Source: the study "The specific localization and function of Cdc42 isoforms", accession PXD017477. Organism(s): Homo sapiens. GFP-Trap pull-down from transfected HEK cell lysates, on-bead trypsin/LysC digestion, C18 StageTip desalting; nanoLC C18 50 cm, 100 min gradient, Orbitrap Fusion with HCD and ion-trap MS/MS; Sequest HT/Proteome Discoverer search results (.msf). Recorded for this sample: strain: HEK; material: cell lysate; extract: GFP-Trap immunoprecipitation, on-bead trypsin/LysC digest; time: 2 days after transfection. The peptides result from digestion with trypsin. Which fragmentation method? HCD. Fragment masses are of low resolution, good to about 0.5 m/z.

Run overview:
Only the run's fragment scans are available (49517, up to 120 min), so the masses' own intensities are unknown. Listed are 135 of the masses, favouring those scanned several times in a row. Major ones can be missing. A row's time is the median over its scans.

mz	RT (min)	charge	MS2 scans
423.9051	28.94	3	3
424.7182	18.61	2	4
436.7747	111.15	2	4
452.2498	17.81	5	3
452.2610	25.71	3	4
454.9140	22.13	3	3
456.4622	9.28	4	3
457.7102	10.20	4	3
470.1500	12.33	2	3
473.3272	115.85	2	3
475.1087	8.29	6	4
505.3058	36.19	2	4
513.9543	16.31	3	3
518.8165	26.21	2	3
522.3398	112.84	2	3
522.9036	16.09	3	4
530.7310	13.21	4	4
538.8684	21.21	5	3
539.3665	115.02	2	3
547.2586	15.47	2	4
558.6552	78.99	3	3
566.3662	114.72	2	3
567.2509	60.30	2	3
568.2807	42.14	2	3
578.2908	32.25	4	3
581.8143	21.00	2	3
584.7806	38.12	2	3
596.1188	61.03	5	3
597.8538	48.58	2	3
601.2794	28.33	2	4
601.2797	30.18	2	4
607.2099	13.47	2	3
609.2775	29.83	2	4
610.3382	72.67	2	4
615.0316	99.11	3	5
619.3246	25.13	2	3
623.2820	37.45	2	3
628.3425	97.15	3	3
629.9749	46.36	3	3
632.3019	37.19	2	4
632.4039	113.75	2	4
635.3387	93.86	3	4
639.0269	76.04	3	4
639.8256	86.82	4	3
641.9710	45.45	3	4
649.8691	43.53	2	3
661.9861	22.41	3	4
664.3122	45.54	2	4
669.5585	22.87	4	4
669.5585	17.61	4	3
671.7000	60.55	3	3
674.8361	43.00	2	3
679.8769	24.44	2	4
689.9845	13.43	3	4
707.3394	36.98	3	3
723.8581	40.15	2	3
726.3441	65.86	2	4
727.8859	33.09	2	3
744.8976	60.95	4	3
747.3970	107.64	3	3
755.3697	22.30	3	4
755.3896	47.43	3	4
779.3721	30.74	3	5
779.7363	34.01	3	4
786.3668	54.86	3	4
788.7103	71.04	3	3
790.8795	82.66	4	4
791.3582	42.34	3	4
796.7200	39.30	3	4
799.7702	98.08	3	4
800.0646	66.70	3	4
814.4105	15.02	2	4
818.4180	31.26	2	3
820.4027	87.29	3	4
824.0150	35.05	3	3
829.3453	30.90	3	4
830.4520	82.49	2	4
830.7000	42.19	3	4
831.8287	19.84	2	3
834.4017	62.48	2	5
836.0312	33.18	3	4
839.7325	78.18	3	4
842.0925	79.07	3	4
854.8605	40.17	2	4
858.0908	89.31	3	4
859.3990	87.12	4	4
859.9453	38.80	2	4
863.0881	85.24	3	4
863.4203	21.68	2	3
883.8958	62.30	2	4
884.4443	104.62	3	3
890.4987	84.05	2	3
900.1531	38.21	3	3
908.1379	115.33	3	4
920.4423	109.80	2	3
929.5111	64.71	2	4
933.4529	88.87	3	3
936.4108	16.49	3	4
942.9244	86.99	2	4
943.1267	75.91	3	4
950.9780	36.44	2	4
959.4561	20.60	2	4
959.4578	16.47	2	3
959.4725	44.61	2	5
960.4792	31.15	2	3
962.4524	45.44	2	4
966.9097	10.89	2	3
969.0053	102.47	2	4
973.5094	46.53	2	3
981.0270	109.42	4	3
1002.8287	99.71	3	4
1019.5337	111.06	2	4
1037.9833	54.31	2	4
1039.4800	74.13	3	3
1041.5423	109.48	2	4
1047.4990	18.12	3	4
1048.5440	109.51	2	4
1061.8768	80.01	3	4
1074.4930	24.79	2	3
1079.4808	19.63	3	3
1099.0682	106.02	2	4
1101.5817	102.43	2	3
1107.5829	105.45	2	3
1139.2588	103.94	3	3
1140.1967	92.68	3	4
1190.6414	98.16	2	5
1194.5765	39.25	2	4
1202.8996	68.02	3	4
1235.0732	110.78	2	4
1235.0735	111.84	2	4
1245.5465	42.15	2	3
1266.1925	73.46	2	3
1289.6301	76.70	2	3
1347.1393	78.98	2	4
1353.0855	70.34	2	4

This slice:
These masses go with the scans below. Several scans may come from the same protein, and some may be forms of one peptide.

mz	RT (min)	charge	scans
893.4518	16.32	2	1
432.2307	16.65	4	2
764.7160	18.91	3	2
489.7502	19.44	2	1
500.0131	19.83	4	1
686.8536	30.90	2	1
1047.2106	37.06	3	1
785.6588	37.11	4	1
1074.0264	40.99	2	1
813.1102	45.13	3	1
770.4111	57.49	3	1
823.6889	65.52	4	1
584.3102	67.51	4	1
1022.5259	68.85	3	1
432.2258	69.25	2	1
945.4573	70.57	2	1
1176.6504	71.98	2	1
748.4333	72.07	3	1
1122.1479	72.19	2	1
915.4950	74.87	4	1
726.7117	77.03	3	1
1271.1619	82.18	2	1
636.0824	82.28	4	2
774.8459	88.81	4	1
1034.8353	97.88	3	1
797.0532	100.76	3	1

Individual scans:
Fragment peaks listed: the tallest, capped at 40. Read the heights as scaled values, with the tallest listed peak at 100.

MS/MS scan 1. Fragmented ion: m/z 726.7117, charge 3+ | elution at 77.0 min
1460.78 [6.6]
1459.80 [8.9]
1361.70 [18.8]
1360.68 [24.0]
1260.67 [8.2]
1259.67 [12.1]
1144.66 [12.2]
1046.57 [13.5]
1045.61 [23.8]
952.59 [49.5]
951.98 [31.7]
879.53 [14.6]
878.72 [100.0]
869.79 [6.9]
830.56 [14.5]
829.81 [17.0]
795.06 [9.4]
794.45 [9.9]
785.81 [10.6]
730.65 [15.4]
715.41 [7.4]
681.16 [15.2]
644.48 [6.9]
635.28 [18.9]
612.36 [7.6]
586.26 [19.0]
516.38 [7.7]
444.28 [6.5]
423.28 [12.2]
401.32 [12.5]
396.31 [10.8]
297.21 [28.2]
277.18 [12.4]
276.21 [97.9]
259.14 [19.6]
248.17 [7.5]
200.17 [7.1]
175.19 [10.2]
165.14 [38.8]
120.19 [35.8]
Marked peaks:
175.19,y(1)
401.32,y(3)
516.38,y(4)
644.48,y(5)
715.41,y(6)
1045.61,y(9)
1144.66,y(10)
1259.67,y(11)
1360.68,y(12)
681.16,y(12)++
1459.80,y(13)
730.65,y(13)++
794.45,y(14)++
829.81,y(15)++
878.72,y(16)++
586.26,y(16)+++
951.98,y(17)++
635.28,y(17)+++
276.21,b(2)
423.28,b(3)
259.14,b(2)-NH3
248.17,a(2)
120.19,imm(F)
1046.57,y(9) isotope
1260.67,y(11) isotope
1361.70,y(12) isotope
1460.78,y(13) isotope
Sequence: FQFPAQVTDVSENAKDLIR (99%)

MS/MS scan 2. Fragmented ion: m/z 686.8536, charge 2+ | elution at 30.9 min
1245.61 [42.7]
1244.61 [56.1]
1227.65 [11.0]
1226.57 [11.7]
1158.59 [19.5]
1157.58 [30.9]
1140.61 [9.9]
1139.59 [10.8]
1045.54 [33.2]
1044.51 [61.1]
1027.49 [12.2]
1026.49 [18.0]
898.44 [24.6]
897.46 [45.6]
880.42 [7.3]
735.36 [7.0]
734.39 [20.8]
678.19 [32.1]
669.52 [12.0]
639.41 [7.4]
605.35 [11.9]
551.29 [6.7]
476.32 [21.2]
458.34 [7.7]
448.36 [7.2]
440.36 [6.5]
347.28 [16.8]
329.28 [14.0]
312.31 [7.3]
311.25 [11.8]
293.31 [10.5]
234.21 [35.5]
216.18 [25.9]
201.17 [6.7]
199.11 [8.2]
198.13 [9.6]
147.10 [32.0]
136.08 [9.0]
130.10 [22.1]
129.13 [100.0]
Marked peaks:
147.10,y(1)
234.21,y(2)
347.28,y(3)
605.35,y(5)
734.39,y(6)
897.46,y(7)
1044.51,y(8)
1157.58,y(9)
1244.61,y(10)
216.18,b(2)
329.28,b(3)
639.41,b(5)
1026.49,b(8)
1139.59,b(9)
1226.57,b(10)
129.13,y(1)-H2O
198.13,b(2)-H2O
311.25,b(3)-H2O
448.36,a(4)
476.32,y(4) or b(4)
678.19,p-H2O++
136.08,imm(Y)
735.36,y(6) isotope
898.44,y(7) isotope
1045.54,y(8) isotope
1158.59,y(9) isotope
1245.61,y(10) isotope
Sequence: KSIFYEEELSK (99%)

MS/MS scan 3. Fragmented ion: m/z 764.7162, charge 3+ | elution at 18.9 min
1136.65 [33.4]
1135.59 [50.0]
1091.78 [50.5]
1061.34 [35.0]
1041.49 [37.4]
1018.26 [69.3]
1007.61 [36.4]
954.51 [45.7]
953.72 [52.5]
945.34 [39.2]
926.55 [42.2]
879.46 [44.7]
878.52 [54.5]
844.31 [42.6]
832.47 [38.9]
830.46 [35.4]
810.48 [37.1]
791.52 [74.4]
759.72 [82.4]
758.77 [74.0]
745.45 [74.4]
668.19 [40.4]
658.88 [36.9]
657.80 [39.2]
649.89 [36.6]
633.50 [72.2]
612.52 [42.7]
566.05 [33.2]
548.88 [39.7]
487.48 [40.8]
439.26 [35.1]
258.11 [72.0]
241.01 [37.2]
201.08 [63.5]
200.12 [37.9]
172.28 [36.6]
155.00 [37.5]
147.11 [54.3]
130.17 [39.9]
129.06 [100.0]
Marked peaks:
147.11,y(1)
633.50,y(6)
791.52,y(8)
878.52,y(9)
1135.59,y(11)
953.72,y(18)++
1018.26,y(19)++
258.11,b(2)
830.46,b(15)++
758.77,p-H2O+++
1136.65,y(11) isotope
Sequence: QEESSLKQQVEQSSASQTGIK (90%)

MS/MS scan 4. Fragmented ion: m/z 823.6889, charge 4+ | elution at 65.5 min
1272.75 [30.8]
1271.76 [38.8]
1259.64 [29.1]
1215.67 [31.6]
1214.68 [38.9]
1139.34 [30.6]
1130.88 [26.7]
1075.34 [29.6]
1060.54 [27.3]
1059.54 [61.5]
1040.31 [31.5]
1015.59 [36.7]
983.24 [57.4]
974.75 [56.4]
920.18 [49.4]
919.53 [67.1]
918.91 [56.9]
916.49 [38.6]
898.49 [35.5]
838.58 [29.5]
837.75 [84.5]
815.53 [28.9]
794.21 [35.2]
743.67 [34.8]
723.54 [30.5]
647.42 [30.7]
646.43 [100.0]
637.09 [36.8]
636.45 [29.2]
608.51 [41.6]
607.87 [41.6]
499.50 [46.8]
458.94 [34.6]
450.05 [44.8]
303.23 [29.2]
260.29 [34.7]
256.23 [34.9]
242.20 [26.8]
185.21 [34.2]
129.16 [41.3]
Marked peaks:
260.29,y(2)
1271.76,y(12)
636.45,y(12)++
743.67,y(14)++
794.21,y(15)++
837.75,y(16)++
918.91,y(17)++
983.24,y(18)++
1075.34,y(20)++
1139.34,y(21)++
242.20,b(2)
916.49,b(8)
458.94,b(8)++
1015.59,b(9)
129.16,y(1)-H2O
898.49,b(8)-H2O
607.87,b(11)++ or y(11)++
815.53,b(7) or y(7)-NH3
1214.68,b(11) or y(11)
1272.75,y(12) isotope
Sequence: KLQESTQTVQALQYSTVDGPLTASKDLEIK (99%)

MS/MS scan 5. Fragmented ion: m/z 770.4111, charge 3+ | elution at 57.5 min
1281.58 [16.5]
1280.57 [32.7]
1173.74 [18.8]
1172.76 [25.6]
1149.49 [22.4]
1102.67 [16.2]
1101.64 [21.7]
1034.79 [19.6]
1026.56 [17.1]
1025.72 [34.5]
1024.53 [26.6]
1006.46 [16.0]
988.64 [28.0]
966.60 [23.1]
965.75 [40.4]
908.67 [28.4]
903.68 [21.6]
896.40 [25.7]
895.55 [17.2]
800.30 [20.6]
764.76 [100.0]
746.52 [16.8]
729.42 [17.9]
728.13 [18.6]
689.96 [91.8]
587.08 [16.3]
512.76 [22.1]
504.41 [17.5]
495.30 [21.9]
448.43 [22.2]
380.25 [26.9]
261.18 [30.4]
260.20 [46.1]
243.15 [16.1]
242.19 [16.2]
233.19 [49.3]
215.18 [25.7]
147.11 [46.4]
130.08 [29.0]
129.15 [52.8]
Marked peaks:
147.11,y(1)
260.20,y(2)
504.41,y(4)
746.52,y(6)
988.64,y(8)
1101.64,y(9)
1172.76,y(10)
587.08,y(10)++
800.30,y(14)++
965.75,y(17)++
689.96,y(18)+++
380.25,b(3)
495.30,b(4)
896.40,b(8)
1024.53,b(9)
512.76,b(9)++
903.68,b(16)++
1025.72,b(18)++
129.15,y(1)-H2O
242.19,y(2)-H2O
729.42,y(6)-NH3
1006.46,b(9)-H2O
215.18,a(2)
764.76,p-H2O+++
1102.67,y(9) isotope
1173.74,y(10) isotope
Sequence: ELHDSEGQQLALNKEIMILK (99%)

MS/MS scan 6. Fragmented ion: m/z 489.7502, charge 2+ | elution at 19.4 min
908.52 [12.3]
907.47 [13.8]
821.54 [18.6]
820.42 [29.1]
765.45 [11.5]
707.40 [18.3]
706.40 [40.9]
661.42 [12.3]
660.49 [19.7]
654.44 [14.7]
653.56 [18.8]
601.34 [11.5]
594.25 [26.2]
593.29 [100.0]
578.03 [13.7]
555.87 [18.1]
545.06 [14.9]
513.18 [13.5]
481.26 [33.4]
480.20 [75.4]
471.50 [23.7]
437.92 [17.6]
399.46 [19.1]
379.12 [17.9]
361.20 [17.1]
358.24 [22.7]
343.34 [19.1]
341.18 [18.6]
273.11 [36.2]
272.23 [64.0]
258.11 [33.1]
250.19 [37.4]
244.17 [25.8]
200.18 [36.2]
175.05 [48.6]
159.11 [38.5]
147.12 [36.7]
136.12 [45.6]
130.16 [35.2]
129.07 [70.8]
Marked peaks:
147.12,y(1)
250.19,y(2)
379.12,y(3)
480.20,y(4)
593.29,y(5)
706.40,y(6)
820.42,y(7)
907.47,y(8)
159.11,b(2)
129.07,y(1)-H2O
361.20,y(3)-H2O
358.24,a(4)
594.25,y(5) isotope
707.40,y(6) isotope
821.54,y(7) isotope
Sequence: ASNIITECK (90%)

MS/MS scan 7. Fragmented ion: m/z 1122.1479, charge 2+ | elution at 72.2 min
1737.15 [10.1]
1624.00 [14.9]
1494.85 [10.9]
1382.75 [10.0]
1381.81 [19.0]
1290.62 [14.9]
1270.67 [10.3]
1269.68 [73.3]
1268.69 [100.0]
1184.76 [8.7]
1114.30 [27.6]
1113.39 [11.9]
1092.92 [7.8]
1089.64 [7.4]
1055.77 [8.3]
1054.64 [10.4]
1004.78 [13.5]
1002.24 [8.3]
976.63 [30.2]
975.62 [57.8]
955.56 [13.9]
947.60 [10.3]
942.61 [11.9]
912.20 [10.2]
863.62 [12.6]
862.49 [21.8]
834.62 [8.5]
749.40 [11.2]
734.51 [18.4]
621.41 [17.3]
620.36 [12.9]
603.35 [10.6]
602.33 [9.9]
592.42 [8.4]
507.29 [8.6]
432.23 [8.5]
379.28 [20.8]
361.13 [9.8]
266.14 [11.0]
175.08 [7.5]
Marked peaks:
175.08,y(1)
432.23,y(4)
602.33,y(6)
942.61,y(9)
1268.69,y(12)
1381.81,y(13)
1494.85,y(14)
1624.00,y(15)
1737.15,y(16)
379.28,b(3)
507.29,b(4)
620.36,b(5)
749.40,b(6)
862.49,b(7)
975.62,b(8)
361.13,b(3)-H2O
603.35,b(5)-NH3
1054.64,b(9)-H2O
592.42,a(5)
834.62,a(7)
947.60,a(8)
1113.39,p-H2O++
863.62,b(7) isotope
976.63,b(8) isotope
1055.77,b(9)-H2O isotope
1269.68,y(12) isotope
1382.75,y(13) isotope
Sequence: KIHQIELIPNDQLVAVISGR (99%)

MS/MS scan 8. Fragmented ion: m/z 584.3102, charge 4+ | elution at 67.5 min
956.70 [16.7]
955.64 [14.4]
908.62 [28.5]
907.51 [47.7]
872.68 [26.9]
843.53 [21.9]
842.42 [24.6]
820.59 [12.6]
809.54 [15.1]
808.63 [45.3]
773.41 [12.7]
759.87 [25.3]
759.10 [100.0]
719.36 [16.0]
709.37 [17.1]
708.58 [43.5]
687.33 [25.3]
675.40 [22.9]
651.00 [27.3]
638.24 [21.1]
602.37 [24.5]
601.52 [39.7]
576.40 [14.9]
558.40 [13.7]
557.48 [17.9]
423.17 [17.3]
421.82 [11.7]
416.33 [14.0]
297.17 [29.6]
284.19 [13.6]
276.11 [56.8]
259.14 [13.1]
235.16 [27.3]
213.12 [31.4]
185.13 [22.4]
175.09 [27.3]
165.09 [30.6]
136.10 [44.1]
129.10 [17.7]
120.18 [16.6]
Relative to scan 1, the neutral mass is about 156.10 Da heavier. Recurring here: scan 1's b(2), b(3) and y(1). Moved by the same mass, divided by the ion's charge: that scan's y(3) to 557.48 (y(4) here), y(12)++ to 759.10 (y(13)++ here), y(13)++ to 808.63 (y(14)++ here), y(14)++ to 872.68 (y(15)++ here), y(16)++ to 956.70 (y(17)++ here).
Marked peaks:
175.09,y(1)
557.48,y(4)
601.52,y(10)++
651.00,y(11)++
708.58,y(12)++
759.10,y(13)++
808.63,y(14)++
872.68,y(15)++
956.70,y(17)++
638.24,y(17)+++
687.33,y(18)+++
276.11,b(2)
423.17,b(3)
719.36,b(6)
675.40,b(12)++
259.14,b(2)-NH3
120.18,imm(F)
Sequence: FQFPAQVTDVSENAKDLIRR (99%)

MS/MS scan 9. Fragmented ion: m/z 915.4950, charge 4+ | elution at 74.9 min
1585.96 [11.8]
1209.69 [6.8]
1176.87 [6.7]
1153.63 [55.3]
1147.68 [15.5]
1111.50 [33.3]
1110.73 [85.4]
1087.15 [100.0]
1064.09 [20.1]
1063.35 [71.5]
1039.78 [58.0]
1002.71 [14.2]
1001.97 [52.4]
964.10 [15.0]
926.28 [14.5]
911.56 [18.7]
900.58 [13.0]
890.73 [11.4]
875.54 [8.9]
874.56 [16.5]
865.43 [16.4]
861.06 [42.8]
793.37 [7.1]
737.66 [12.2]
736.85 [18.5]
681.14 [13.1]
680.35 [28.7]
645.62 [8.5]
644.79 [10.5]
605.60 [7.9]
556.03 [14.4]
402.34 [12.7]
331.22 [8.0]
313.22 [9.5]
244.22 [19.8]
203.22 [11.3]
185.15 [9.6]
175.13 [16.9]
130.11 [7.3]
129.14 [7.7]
Marked peaks:
874.56,y(7)
1110.73,y(9)
556.03,y(9)++
1209.69,y(10)
605.60,y(10)++
1176.87,y(21)++
964.10,y(25)+++
1001.97,y(26)+++
1063.35,y(28)+++
203.22,b(2)
331.22,b(3)
402.34,b(4)
185.15,b(2)-H2O
313.22,b(3)-H2O
175.13,y(1) or a(2)
875.54,y(7) isotope
Sequence: TTQAAAIIDHERIALGNEEGLFVVHVTKDEIIR (90%)

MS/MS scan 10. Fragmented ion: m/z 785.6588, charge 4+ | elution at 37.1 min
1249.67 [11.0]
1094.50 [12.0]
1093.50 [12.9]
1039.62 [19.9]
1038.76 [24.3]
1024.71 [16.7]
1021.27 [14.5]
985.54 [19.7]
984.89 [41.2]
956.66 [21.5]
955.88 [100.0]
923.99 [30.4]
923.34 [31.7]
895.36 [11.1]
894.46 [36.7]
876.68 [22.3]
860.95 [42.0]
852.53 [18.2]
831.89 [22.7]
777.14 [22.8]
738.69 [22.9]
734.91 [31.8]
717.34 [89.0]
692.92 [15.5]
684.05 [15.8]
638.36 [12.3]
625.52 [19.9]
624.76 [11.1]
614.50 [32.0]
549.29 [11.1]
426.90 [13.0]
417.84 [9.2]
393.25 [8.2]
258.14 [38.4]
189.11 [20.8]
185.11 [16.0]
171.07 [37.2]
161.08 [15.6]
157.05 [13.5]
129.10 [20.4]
Marked peaks:
614.50,y(5)
426.90,y(7)++
876.68,y(16)++
692.92,y(19)+++
831.89,y(23)+++
860.95,y(24)+++
894.46,y(25)+++
923.34,y(26)+++
955.88,y(27)+++
984.89,y(28)+++
189.11,b(2)
129.10,y(1)-H2O
171.07,b(2)-H2O
258.14,b(3)-H2O
717.34,b(8)-H2O
161.08,a(2)
852.53,y(7) or b(17)++
1038.76,y(9) or y(19)++
Sequence: STSPSTSSEAEPVKTVDSTPLSVHTPTLRK (90%)

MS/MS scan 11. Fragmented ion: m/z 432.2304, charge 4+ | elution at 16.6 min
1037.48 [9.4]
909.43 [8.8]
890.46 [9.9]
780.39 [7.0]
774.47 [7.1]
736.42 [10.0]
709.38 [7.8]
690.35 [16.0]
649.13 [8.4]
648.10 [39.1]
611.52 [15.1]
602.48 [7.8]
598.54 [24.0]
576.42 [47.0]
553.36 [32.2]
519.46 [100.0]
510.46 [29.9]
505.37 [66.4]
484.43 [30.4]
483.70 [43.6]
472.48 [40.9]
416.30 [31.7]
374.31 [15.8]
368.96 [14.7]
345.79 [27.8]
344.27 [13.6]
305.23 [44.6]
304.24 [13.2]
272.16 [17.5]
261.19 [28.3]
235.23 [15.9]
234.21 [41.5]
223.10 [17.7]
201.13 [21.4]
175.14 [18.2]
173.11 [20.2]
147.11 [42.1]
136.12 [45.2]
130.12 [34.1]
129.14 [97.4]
Marked peaks:
147.11,y(1)
234.21,y(2)
305.23,y(3)
505.37,y(5)
576.42,y(6)
736.42,b(6)
368.96,b(6)++
483.70,b(8)++
1037.48,b(9)
519.46,b(9)++
611.52,b(11)++
129.14,y(1)-H2O
510.46,b(9)-H2O++
602.48,b(11)-H2O++
Sequence: KELEVHTEALAAEASK (99%)

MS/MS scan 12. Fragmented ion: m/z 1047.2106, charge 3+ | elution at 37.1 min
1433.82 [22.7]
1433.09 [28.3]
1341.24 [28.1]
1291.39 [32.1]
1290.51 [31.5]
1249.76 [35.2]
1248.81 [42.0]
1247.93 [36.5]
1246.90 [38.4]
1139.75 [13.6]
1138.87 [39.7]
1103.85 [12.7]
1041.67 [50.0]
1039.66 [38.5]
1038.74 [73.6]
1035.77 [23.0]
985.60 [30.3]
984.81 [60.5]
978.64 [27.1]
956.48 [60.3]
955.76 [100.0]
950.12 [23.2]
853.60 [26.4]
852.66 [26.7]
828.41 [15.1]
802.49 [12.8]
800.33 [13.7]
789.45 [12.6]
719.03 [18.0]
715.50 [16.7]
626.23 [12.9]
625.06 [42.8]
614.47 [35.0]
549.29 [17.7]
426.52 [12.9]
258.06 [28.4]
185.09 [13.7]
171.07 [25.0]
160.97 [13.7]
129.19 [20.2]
Same neutral mass as scan 10, at another charge and at about the same time. The peaks in common include scan 10's y(5), y(27)+++ and y(28)+++.
Marked peaks:
614.47,y(5)
715.50,y(6)
1038.74,y(9)
1248.81,y(11)
625.06,y(11)++
719.03,y(13)++
1138.87,y(21)++
802.49,y(22)+++
1246.90,y(23)++
1290.51,y(24)++
1433.09,y(27)++
955.76,y(27)+++
984.81,y(28)+++
129.19,y(1)-H2O
171.07,b(2)-H2O
258.06,b(3)-H2O
852.66,y(7) or b(17)++
1041.67,p-H2O+++
1039.66,y(9) isotope
1249.76,y(11) isotope
Sequence: STSPSTSSEAEPVKTVDSTPLSVHTPTLRK (90%)

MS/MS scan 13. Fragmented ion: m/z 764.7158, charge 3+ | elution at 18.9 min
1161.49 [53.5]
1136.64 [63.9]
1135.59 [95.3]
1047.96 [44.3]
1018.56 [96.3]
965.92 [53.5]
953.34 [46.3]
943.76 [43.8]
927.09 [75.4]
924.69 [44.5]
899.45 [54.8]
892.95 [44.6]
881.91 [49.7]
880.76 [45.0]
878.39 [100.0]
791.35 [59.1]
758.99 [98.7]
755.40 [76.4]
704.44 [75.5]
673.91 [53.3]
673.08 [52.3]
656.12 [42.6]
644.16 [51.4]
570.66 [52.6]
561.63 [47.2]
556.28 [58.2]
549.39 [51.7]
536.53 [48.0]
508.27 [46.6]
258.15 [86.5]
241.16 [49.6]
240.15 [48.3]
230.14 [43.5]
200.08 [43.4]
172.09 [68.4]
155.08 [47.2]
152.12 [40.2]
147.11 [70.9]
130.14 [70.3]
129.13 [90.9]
Same precursor as scan 3 and at about the same time. Shared peaks include scan 3's b(2), y(1), y(8), y(9), y(11) and y(18)++.
Marked peaks:
147.11,y(1)
704.44,y(7)
791.35,y(8)
878.39,y(9)
1135.59,y(11)
953.34,y(18)++
258.15,b(2)
644.16,b(11)++
129.13,y(1)-H2O
230.14,a(2)
758.99,p-H2O+++
1136.64,y(11) isotope
Sequence: QEESSLKQQVEQSSASQTGIK (99%)

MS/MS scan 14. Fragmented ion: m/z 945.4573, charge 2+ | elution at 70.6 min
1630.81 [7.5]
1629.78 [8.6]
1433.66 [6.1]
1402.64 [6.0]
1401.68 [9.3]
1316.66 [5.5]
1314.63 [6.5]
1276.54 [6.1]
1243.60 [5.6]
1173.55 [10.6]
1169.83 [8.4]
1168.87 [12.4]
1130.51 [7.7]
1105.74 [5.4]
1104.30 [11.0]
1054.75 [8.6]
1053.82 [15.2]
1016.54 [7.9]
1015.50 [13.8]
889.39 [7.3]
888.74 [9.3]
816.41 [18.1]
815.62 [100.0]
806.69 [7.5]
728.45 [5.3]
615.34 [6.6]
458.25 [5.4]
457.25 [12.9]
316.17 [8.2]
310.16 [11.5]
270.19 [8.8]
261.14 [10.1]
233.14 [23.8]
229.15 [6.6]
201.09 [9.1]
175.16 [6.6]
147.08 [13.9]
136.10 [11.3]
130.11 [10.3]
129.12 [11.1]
Marked peaks:
147.08,y(1)
310.16,y(2)
457.25,y(3)
1015.50,y(8)
1130.51,y(9)
1243.60,y(10)
1314.63,y(11)
1401.68,y(12)
1629.78,y(14)
815.62,y(14)++
888.74,y(15)++
261.14,b(2)
1433.66,b(13)
129.12,y(1)-H2O
233.14,a(2)
136.10,imm(Y)
458.25,y(3) isotope
1016.54,y(8) isotope
1402.64,y(12) isotope
1630.81,y(14) isotope
Sequence: LFPMSALDGRETDFYK (99%)

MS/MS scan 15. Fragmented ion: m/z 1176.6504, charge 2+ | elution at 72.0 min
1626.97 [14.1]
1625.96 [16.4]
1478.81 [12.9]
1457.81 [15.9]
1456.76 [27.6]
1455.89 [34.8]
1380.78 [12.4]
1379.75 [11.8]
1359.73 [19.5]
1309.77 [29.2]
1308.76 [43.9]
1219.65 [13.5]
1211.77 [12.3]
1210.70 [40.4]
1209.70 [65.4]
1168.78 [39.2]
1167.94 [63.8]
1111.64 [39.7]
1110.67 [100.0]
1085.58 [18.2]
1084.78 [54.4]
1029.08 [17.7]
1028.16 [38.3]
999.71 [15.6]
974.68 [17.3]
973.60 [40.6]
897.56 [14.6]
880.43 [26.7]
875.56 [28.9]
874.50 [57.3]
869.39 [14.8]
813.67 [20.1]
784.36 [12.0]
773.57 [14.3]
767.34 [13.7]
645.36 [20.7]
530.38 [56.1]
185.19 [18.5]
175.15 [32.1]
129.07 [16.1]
Relative to scan 9, the neutral mass is about 1306.66 Da lighter. Recurring here: scan 9's y(7), y(9) and y(10).
Marked peaks:
175.15,y(1)
530.38,y(4)
645.36,y(5)
773.57,y(6)
874.50,y(7)
973.60,y(8)
1110.67,y(9)
1209.70,y(10)
1308.76,y(11)
1455.89,y(12)
1625.96,y(14)
813.67,y(14)++
999.71,y(17)++
1028.16,y(18)++
1084.78,y(19)++
185.19,b(2)
784.36,b(8)
897.56,b(9)
1379.75,b(13)
1478.81,b(14)
767.34,b(8)-NH3
880.43,b(9)-NH3
1167.94,p-H2O++
875.56,y(7) isotope
974.68,y(8) isotope
1111.64,y(9) isotope
1210.70,y(10) isotope
1309.77,y(11) isotope
1380.78,b(13) isotope
1456.76,y(12) isotope
1626.97,y(14) isotope
Sequence: IALGNEEGLFVVHVTKDEIIR (99%)

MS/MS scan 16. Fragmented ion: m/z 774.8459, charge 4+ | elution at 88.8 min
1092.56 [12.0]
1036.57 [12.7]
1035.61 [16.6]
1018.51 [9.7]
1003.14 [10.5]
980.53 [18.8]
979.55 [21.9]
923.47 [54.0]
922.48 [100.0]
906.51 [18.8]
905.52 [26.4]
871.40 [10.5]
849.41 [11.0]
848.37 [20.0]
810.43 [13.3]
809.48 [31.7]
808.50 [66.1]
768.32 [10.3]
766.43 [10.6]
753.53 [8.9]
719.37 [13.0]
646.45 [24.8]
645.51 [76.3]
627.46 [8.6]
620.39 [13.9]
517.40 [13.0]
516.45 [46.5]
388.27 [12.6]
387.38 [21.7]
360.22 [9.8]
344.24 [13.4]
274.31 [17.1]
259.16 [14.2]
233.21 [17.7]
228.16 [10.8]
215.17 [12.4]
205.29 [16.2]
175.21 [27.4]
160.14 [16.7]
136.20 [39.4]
Marked peaks:
175.21,y(1)
274.31,y(2)
387.38,y(3)
516.45,y(4)
645.51,y(5)
808.50,y(6)
922.48,y(7)
1035.61,y(8)
1003.14,y(18)++
233.21,b(2)
620.39,b(5)
719.37,b(6)
360.22,b(6)++
848.37,b(7)
979.55,b(8)
1092.56,b(9)
627.46,y(5)-H2O
905.52,y(7)-NH3
215.17,b(2)-H2O
344.24,b(3)-H2O
205.29,a(2)
136.20,imm(Y)
517.40,y(4) isotope
646.45,y(5) isotope
809.48,y(6) isotope
849.41,b(7) isotope
906.51,y(7)-NH3 isotope
923.47,y(7) isotope
1036.57,y(8) isotope
Sequence: MTEEEVEMLVAGHEDSNGCINYEELVR (90%)

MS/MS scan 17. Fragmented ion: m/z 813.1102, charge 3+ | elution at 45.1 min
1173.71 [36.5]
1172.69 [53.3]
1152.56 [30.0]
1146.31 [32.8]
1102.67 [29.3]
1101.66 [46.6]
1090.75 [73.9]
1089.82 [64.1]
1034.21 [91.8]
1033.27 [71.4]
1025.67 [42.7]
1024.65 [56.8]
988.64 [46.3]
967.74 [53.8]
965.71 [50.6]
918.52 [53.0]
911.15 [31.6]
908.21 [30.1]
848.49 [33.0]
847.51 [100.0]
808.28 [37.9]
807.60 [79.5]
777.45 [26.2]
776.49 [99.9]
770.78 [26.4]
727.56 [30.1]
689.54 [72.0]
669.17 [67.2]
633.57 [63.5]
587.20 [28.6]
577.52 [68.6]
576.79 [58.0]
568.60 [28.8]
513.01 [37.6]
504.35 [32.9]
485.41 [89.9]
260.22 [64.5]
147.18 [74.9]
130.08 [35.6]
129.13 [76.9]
Against scan 5, this peptide measures about 128.10 Da heavier. The peaks in common include scan 5's y(1), y(2), y(4), y(8), y(9), y(10), y(10)++ and y(17)++. Moved by the same mass, divided by the ion's charge: that scan's b(9) to 1152.56 (b(10) here), b(16)++ to 967.74 (b(17)++ here), b(18)++ to 1089.82 (b(19)++ here).
Marked peaks:
147.18,y(1)
260.22,y(2)
504.35,y(4)
988.64,y(8)
1101.66,y(9)
1172.69,y(10)
587.20,y(10)++
908.21,y(16)++
965.71,y(17)++
1034.21,y(18)++
1090.75,y(19)++
727.56,y(19)+++
770.78,y(20)+++
513.01,b(9)++
1152.56,b(10)
633.57,b(11)++
669.17,b(12)++
911.15,b(16)++
967.74,b(17)++
1033.27,b(18)++
1089.82,b(19)++
1146.31,b(20)++
129.13,y(1)-H2O
568.60,b(10)-NH3++
576.79,b(10)++ or y(15)+++
1102.67,y(9) isotope
1173.71,y(10) isotope
Sequence: KELHDSEGQQLALNKEIMILK (99%)

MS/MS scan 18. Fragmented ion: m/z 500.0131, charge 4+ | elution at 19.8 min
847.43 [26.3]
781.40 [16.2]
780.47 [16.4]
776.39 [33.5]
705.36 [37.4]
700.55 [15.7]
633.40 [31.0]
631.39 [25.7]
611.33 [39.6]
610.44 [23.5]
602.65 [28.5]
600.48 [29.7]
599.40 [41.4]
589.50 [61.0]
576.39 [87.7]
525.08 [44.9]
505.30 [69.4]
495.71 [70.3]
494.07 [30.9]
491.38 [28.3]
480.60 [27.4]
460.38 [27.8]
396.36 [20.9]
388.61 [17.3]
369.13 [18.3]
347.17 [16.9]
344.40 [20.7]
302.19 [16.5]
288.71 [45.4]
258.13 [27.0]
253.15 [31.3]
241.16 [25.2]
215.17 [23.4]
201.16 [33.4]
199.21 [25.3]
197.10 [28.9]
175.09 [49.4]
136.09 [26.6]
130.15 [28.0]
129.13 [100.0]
Relative to scan 11, this peptide measures about 271.13 Da heavier. Recurring here: that scan's b(11)++. Shifted by that mass: scan 11's y(2) to 505.30 (y(4) here), y(3) to 576.39 (y(5) here), y(5) to 776.39 (y(7) here), y(6) to 847.43 (y(8) here).
Marked peaks:
175.09,y(1)
505.30,y(4)
253.15,y(4)++
576.39,y(5)
288.71,y(5)++
705.36,y(6)
776.39,y(7)
388.61,y(7)++
847.43,y(8)
480.60,y(9)++
631.39,y(12)++
258.13,b(2)
599.40,b(5)
611.33,b(11)++
241.16,b(2)-NH3
495.71,p-H2O++++
Sequence: KELEVHTEALAAEASKDR (99%)

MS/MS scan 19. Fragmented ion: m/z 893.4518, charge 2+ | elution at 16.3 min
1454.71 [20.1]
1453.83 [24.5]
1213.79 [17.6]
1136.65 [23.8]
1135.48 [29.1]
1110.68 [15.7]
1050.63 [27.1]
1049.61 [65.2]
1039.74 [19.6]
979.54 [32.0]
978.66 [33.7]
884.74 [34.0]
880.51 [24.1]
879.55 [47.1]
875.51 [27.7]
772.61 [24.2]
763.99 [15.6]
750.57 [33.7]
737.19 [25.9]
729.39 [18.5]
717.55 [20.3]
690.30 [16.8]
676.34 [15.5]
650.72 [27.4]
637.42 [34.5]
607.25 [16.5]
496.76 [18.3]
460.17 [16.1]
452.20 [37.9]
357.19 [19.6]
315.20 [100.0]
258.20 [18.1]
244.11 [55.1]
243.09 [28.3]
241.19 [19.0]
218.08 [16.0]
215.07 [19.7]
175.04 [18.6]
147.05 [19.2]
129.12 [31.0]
Marked peaks:
147.05,y(1)
218.08,y(2)
315.20,y(3)
452.20,y(4)
637.42,y(6)
750.57,y(7)
879.55,y(8)
978.66,y(9)
1049.61,y(10)
772.61,y(14)++
243.09,b(2)
357.19,b(3)
460.17,b(4)
737.19,b(6)
129.12,y(1)-H2O
1453.83,b(13)-H2O
215.07,a(2)
884.74,p-H2O++
880.51,y(8) isotope
1050.63,y(10) isotope
Sequence: LENCNYAVELGKHPAK (90%)

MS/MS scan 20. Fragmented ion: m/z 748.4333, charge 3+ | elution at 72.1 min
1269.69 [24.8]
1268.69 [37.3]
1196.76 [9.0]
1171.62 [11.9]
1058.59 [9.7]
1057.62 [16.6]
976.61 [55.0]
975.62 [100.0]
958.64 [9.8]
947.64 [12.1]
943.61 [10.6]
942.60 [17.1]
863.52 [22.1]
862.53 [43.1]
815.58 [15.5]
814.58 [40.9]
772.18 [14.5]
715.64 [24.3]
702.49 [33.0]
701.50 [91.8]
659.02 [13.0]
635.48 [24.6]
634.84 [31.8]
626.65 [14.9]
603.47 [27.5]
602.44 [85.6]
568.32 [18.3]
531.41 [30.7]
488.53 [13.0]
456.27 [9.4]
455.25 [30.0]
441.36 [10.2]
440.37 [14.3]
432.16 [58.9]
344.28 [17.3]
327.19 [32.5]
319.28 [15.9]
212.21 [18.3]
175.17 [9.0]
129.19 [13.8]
The same neutral mass as scan 7, in a different charge state and at about the same time. Recurring here: scan 7's b(7), b(8), y(1), y(4), y(6), y(9) and y(12).
Marked peaks:
175.17,y(1)
319.28,y(3)
432.16,y(4)
531.41,y(5)
602.44,y(6)
701.50,y(7)
814.58,y(8)
942.60,y(9)
1057.62,y(10)
1171.62,y(11)
1268.69,y(12)
634.84,y(12)++
862.53,b(7)
975.62,b(8)
488.53,b(8)++
715.64,b(12)++
772.18,b(13)++
958.64,b(8)-NH3
947.64,a(8)
603.47,y(6) isotope
702.49,y(7) isotope
815.58,y(8) isotope
863.52,b(7) isotope
943.61,y(9) isotope
976.61,b(8) isotope
1058.59,y(10) isotope
1269.69,y(12) isotope
Sequence: KIHQIELIPNDQLVAVISGR (99%)

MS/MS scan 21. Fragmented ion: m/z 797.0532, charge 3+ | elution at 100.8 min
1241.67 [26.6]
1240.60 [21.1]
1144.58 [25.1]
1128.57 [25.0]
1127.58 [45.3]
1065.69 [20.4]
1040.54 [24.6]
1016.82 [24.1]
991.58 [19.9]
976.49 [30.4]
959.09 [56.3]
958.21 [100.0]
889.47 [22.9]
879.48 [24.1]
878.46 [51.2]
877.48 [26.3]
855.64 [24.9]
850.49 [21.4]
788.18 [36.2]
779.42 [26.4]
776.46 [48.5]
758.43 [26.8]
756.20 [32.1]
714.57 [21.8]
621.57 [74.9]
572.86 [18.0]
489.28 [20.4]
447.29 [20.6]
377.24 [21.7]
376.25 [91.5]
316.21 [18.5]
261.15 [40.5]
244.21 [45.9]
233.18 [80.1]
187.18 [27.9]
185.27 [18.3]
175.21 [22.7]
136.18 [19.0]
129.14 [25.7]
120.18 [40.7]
Marked peaks:
175.21,y(1)
776.46,y(7)
877.48,y(8)
1040.54,y(9)
1127.58,y(10)
1240.60,y(11)
958.21,y(17)++
261.15,b(2)
376.25,b(3)
889.47,b(8)
758.43,y(7)-H2O
233.18,a(2)
447.29,a(4)
120.18,imm(F)
136.18,imm(Y)
377.24,b(3) isotope
1128.57,y(10) isotope
Sequence: FIDVPTLCEMLSYTPSSSKDR (90%)

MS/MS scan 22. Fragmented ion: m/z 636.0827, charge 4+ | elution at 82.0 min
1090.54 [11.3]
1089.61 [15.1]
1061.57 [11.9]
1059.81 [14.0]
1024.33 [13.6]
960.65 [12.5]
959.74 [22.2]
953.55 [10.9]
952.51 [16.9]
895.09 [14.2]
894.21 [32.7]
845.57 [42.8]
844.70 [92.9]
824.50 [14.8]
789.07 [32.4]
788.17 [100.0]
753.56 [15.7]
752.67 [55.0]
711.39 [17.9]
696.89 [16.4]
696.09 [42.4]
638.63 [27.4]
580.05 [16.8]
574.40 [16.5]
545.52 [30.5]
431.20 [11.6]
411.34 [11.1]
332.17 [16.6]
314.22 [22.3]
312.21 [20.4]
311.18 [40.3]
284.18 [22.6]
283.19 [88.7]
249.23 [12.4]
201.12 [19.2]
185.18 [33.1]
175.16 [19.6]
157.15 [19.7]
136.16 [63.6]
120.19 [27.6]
Marked peaks:
175.16,y(1)
312.21,y(2)
411.34,y(3)
574.40,y(4)
711.39,y(5)
824.50,y(6)
952.51,y(7)
1089.61,y(8)
545.52,y(8)++
638.63,y(10)++
696.09,y(11)++
752.67,y(12)++
788.17,y(13)++
844.70,y(14)++
894.21,y(15)++
959.74,y(16)++
1024.33,y(17)++
1059.81,y(18)++
311.18,b(2)
157.15,y(1)-H2O
283.19,a(2)
120.19,imm(F)
136.16,imm(Y)
953.55,y(7) isotope
1090.54,y(8) isotope
Sequence: FYLAEMVIAIDSVHQLHYVHR (99%)

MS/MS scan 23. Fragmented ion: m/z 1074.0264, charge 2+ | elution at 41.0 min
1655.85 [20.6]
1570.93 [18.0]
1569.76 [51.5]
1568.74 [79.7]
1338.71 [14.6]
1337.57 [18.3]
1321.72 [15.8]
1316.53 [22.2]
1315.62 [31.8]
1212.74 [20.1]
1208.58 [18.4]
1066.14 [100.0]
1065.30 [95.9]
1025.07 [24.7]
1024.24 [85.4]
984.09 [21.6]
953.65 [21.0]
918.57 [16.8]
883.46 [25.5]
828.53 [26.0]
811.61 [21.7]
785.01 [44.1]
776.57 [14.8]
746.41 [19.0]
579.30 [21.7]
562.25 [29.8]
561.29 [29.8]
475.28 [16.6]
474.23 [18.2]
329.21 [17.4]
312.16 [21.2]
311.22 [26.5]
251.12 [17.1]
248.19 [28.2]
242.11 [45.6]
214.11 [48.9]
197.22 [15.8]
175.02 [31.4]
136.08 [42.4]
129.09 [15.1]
Marked peaks:
248.19,y(2)
746.41,y(6)
883.46,y(7)
1212.74,y(10)
1315.62,y(11)
1568.74,y(14)
785.01,y(14)++
1655.85,y(15)
828.53,y(15)++
953.65,y(17)++
242.11,b(2)
329.21,b(3)
579.30,b(5)
129.09,y(1)-H2O
311.22,b(3)-H2O
474.23,b(4)-H2O
561.29,b(5)-H2O
562.25,b(5)-NH3
214.11,a(2)
1065.30,p-H2O++
136.08,imm(Y)
1316.53,y(11) isotope
1569.76,y(14) isotope
Sequence: QISYSPGVCSIEHQQEITK (90%)

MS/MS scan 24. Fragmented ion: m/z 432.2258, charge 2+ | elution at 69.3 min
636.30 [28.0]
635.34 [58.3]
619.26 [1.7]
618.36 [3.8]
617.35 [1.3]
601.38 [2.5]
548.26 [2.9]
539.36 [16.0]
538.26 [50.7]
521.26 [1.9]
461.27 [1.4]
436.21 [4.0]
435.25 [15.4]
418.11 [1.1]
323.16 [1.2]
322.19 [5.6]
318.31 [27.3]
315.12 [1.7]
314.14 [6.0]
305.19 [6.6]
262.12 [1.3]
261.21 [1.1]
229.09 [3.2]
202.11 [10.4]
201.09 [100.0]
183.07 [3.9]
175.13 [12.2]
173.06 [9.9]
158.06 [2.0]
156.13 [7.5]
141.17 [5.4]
Marked peaks:
175.13,y(1)
322.19,y(2)
435.25,y(3)
538.26,y(4)
635.34,y(5)
318.31,y(5)++
229.09,b(2)
158.06,y(1)-NH3
305.19,y(2)-NH3
618.36,y(5)-NH3
201.09,a(2)
436.21,y(3) isotope
539.36,y(4) isotope
619.26,y(5)-NH3 isotope
636.30,y(5) isotope
Sequence: DIPCIFR (90%)

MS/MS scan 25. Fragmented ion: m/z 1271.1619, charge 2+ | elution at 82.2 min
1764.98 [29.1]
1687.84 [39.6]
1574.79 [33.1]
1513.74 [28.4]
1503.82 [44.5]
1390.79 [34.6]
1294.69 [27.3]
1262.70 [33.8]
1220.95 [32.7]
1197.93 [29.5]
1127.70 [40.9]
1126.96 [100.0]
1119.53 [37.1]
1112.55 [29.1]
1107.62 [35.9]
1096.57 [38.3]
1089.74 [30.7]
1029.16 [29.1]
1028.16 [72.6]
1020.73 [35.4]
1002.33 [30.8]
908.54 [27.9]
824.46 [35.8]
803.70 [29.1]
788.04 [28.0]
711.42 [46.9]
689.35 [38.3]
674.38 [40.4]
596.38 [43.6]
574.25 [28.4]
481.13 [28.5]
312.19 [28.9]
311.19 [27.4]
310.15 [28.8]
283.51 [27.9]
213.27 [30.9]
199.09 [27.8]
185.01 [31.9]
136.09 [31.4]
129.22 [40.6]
The same neutral mass as scan 22, in a different charge state and at about the same time. Shared peaks include scan 22's y(2), y(4), y(5), y(6), y(8) and y(13)++.
Marked peaks:
312.19,y(2)
574.25,y(4)
711.42,y(5)
824.46,y(6)
1089.74,y(8)
1390.79,y(11)
1503.82,y(12)
1574.79,y(13)
788.04,y(13)++
1687.84,y(14)
1197.93,y(20)++
596.38,a(5)
136.09,imm(Y)
Sequence: FYLAEMVIAIDSVHQLHYVHR (99%)

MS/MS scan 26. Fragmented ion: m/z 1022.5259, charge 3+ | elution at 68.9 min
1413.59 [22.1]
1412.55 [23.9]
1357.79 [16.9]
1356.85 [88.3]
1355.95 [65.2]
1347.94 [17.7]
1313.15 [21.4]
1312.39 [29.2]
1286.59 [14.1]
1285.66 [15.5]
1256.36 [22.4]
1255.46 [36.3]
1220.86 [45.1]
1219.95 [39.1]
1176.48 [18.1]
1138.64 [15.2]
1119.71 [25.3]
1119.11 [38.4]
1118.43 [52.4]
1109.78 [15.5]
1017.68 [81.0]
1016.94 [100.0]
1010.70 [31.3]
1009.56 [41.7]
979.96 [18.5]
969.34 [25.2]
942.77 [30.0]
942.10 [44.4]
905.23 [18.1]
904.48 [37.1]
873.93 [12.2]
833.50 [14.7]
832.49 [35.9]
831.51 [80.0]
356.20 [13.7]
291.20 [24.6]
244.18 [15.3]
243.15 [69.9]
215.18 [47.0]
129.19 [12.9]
Marked peaks: none made
Sequence: no confident match

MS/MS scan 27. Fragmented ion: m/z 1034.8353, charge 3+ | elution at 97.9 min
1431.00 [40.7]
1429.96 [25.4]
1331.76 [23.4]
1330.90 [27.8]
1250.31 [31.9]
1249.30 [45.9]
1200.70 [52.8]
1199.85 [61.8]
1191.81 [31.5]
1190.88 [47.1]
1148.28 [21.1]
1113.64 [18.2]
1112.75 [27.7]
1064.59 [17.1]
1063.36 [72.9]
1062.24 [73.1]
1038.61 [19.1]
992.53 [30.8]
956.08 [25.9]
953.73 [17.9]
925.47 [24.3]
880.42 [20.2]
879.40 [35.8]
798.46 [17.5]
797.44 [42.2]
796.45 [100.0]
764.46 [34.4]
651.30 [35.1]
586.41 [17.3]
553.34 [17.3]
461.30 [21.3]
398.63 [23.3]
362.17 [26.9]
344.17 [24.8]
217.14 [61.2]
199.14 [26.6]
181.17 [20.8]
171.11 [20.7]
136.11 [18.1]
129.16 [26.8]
Marked peaks:
651.30,y(6)
764.46,y(7)
992.53,y(9)
956.08,y(18)++
1062.24,y(20)++
1148.28,y(22)++
1199.85,y(23)++
1249.30,y(24)++
1330.90,y(25)++
1429.96,y(27)++
953.73,y(27)+++
217.14,a(2)
879.40,y(8) or b(8)
1112.75,y(21)++ or b(21)++
136.11,imm(Y)
Sequence: MLPTYVCATPDGTEKGDFLALDLGGTNFR (90%)

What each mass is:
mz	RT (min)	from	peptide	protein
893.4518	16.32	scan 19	LENCNYAVELGKHPAK	PLS3
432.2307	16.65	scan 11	KELEVHTEALAAEASK	CDC42BPA
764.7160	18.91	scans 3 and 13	QEESSLKQQVEQSSASQTGIK	WNK1
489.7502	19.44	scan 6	ASNIITECK	CDC42BPA
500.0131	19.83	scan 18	KELEVHTEALAAEASKDR	CDC42BPA
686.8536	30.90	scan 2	KSIFYEEELSK	CDC42BPA
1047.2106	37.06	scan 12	STSPSTSSEAEPVKTVDSTPLSVHTPTLRK	a variant or close relative of CDC42BPA
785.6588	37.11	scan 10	STSPSTSSEAEPVKTVDSTPLSVHTPTLRK	a variant or close relative of CDC42BPA
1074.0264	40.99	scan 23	QISYSPGVCSIEHQQEITK	CDC42BPA
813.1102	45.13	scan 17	KELHDSEGQQLALNKEIMILK	CDC42BPA
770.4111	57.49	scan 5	ELHDSEGQQLALNKEIMILK	CDC42BPA
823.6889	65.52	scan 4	KLQESTQTVQALQYSTVDGPLTASKDLEIK	CDC42BPA
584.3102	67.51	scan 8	FQFPAQVTDVSENAKDLIRR	CDC42BPA
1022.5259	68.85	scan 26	unlabelled	-
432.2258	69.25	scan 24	DIPCIFR	CDC42BPA (or a close relative)
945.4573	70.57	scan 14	LFPMSALDGRETDFYK	CDC42BPA
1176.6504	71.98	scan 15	IALGNEEGLFVVHVTKDEIIR	CDC42BPA
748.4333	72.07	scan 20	KIHQIELIPNDQLVAVISGR	CDC42BPA
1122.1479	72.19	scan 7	KIHQIELIPNDQLVAVISGR	CDC42BPA
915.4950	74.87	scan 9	TTQAAAIIDHERIALGNEEGLFVVHVTKDEIIR	CDC42BPA
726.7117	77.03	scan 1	FQFPAQVTDVSENAKDLIR	CDC42BPA
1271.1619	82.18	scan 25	FYLAEMVIAIDSVHQLHYVHR	CDC42BPA
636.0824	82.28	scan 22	FYLAEMVIAIDSVHQLHYVHR	CDC42BPA
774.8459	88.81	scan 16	MTEEEVEMLVAGHEDSNGCINYEELVR	a variant or close relative of MYL6
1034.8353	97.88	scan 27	MLPTYVCATPDGTEKGDFLALDLGGTNFR	HK2
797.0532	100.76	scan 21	FIDVPTLCEMLSYTPSSSKDR	MPI

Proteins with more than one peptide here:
- Scans 1, 2, 4, 5, 6, 7, 8, 9, 10, 11, 12, 14, 15, 17, 18, 20, 22, 23, 24 and 25: 17 peptides of Serine/threonine-protein kinase MRCK alpha (CDC42BPA, Q5VT25) or of its close relatives.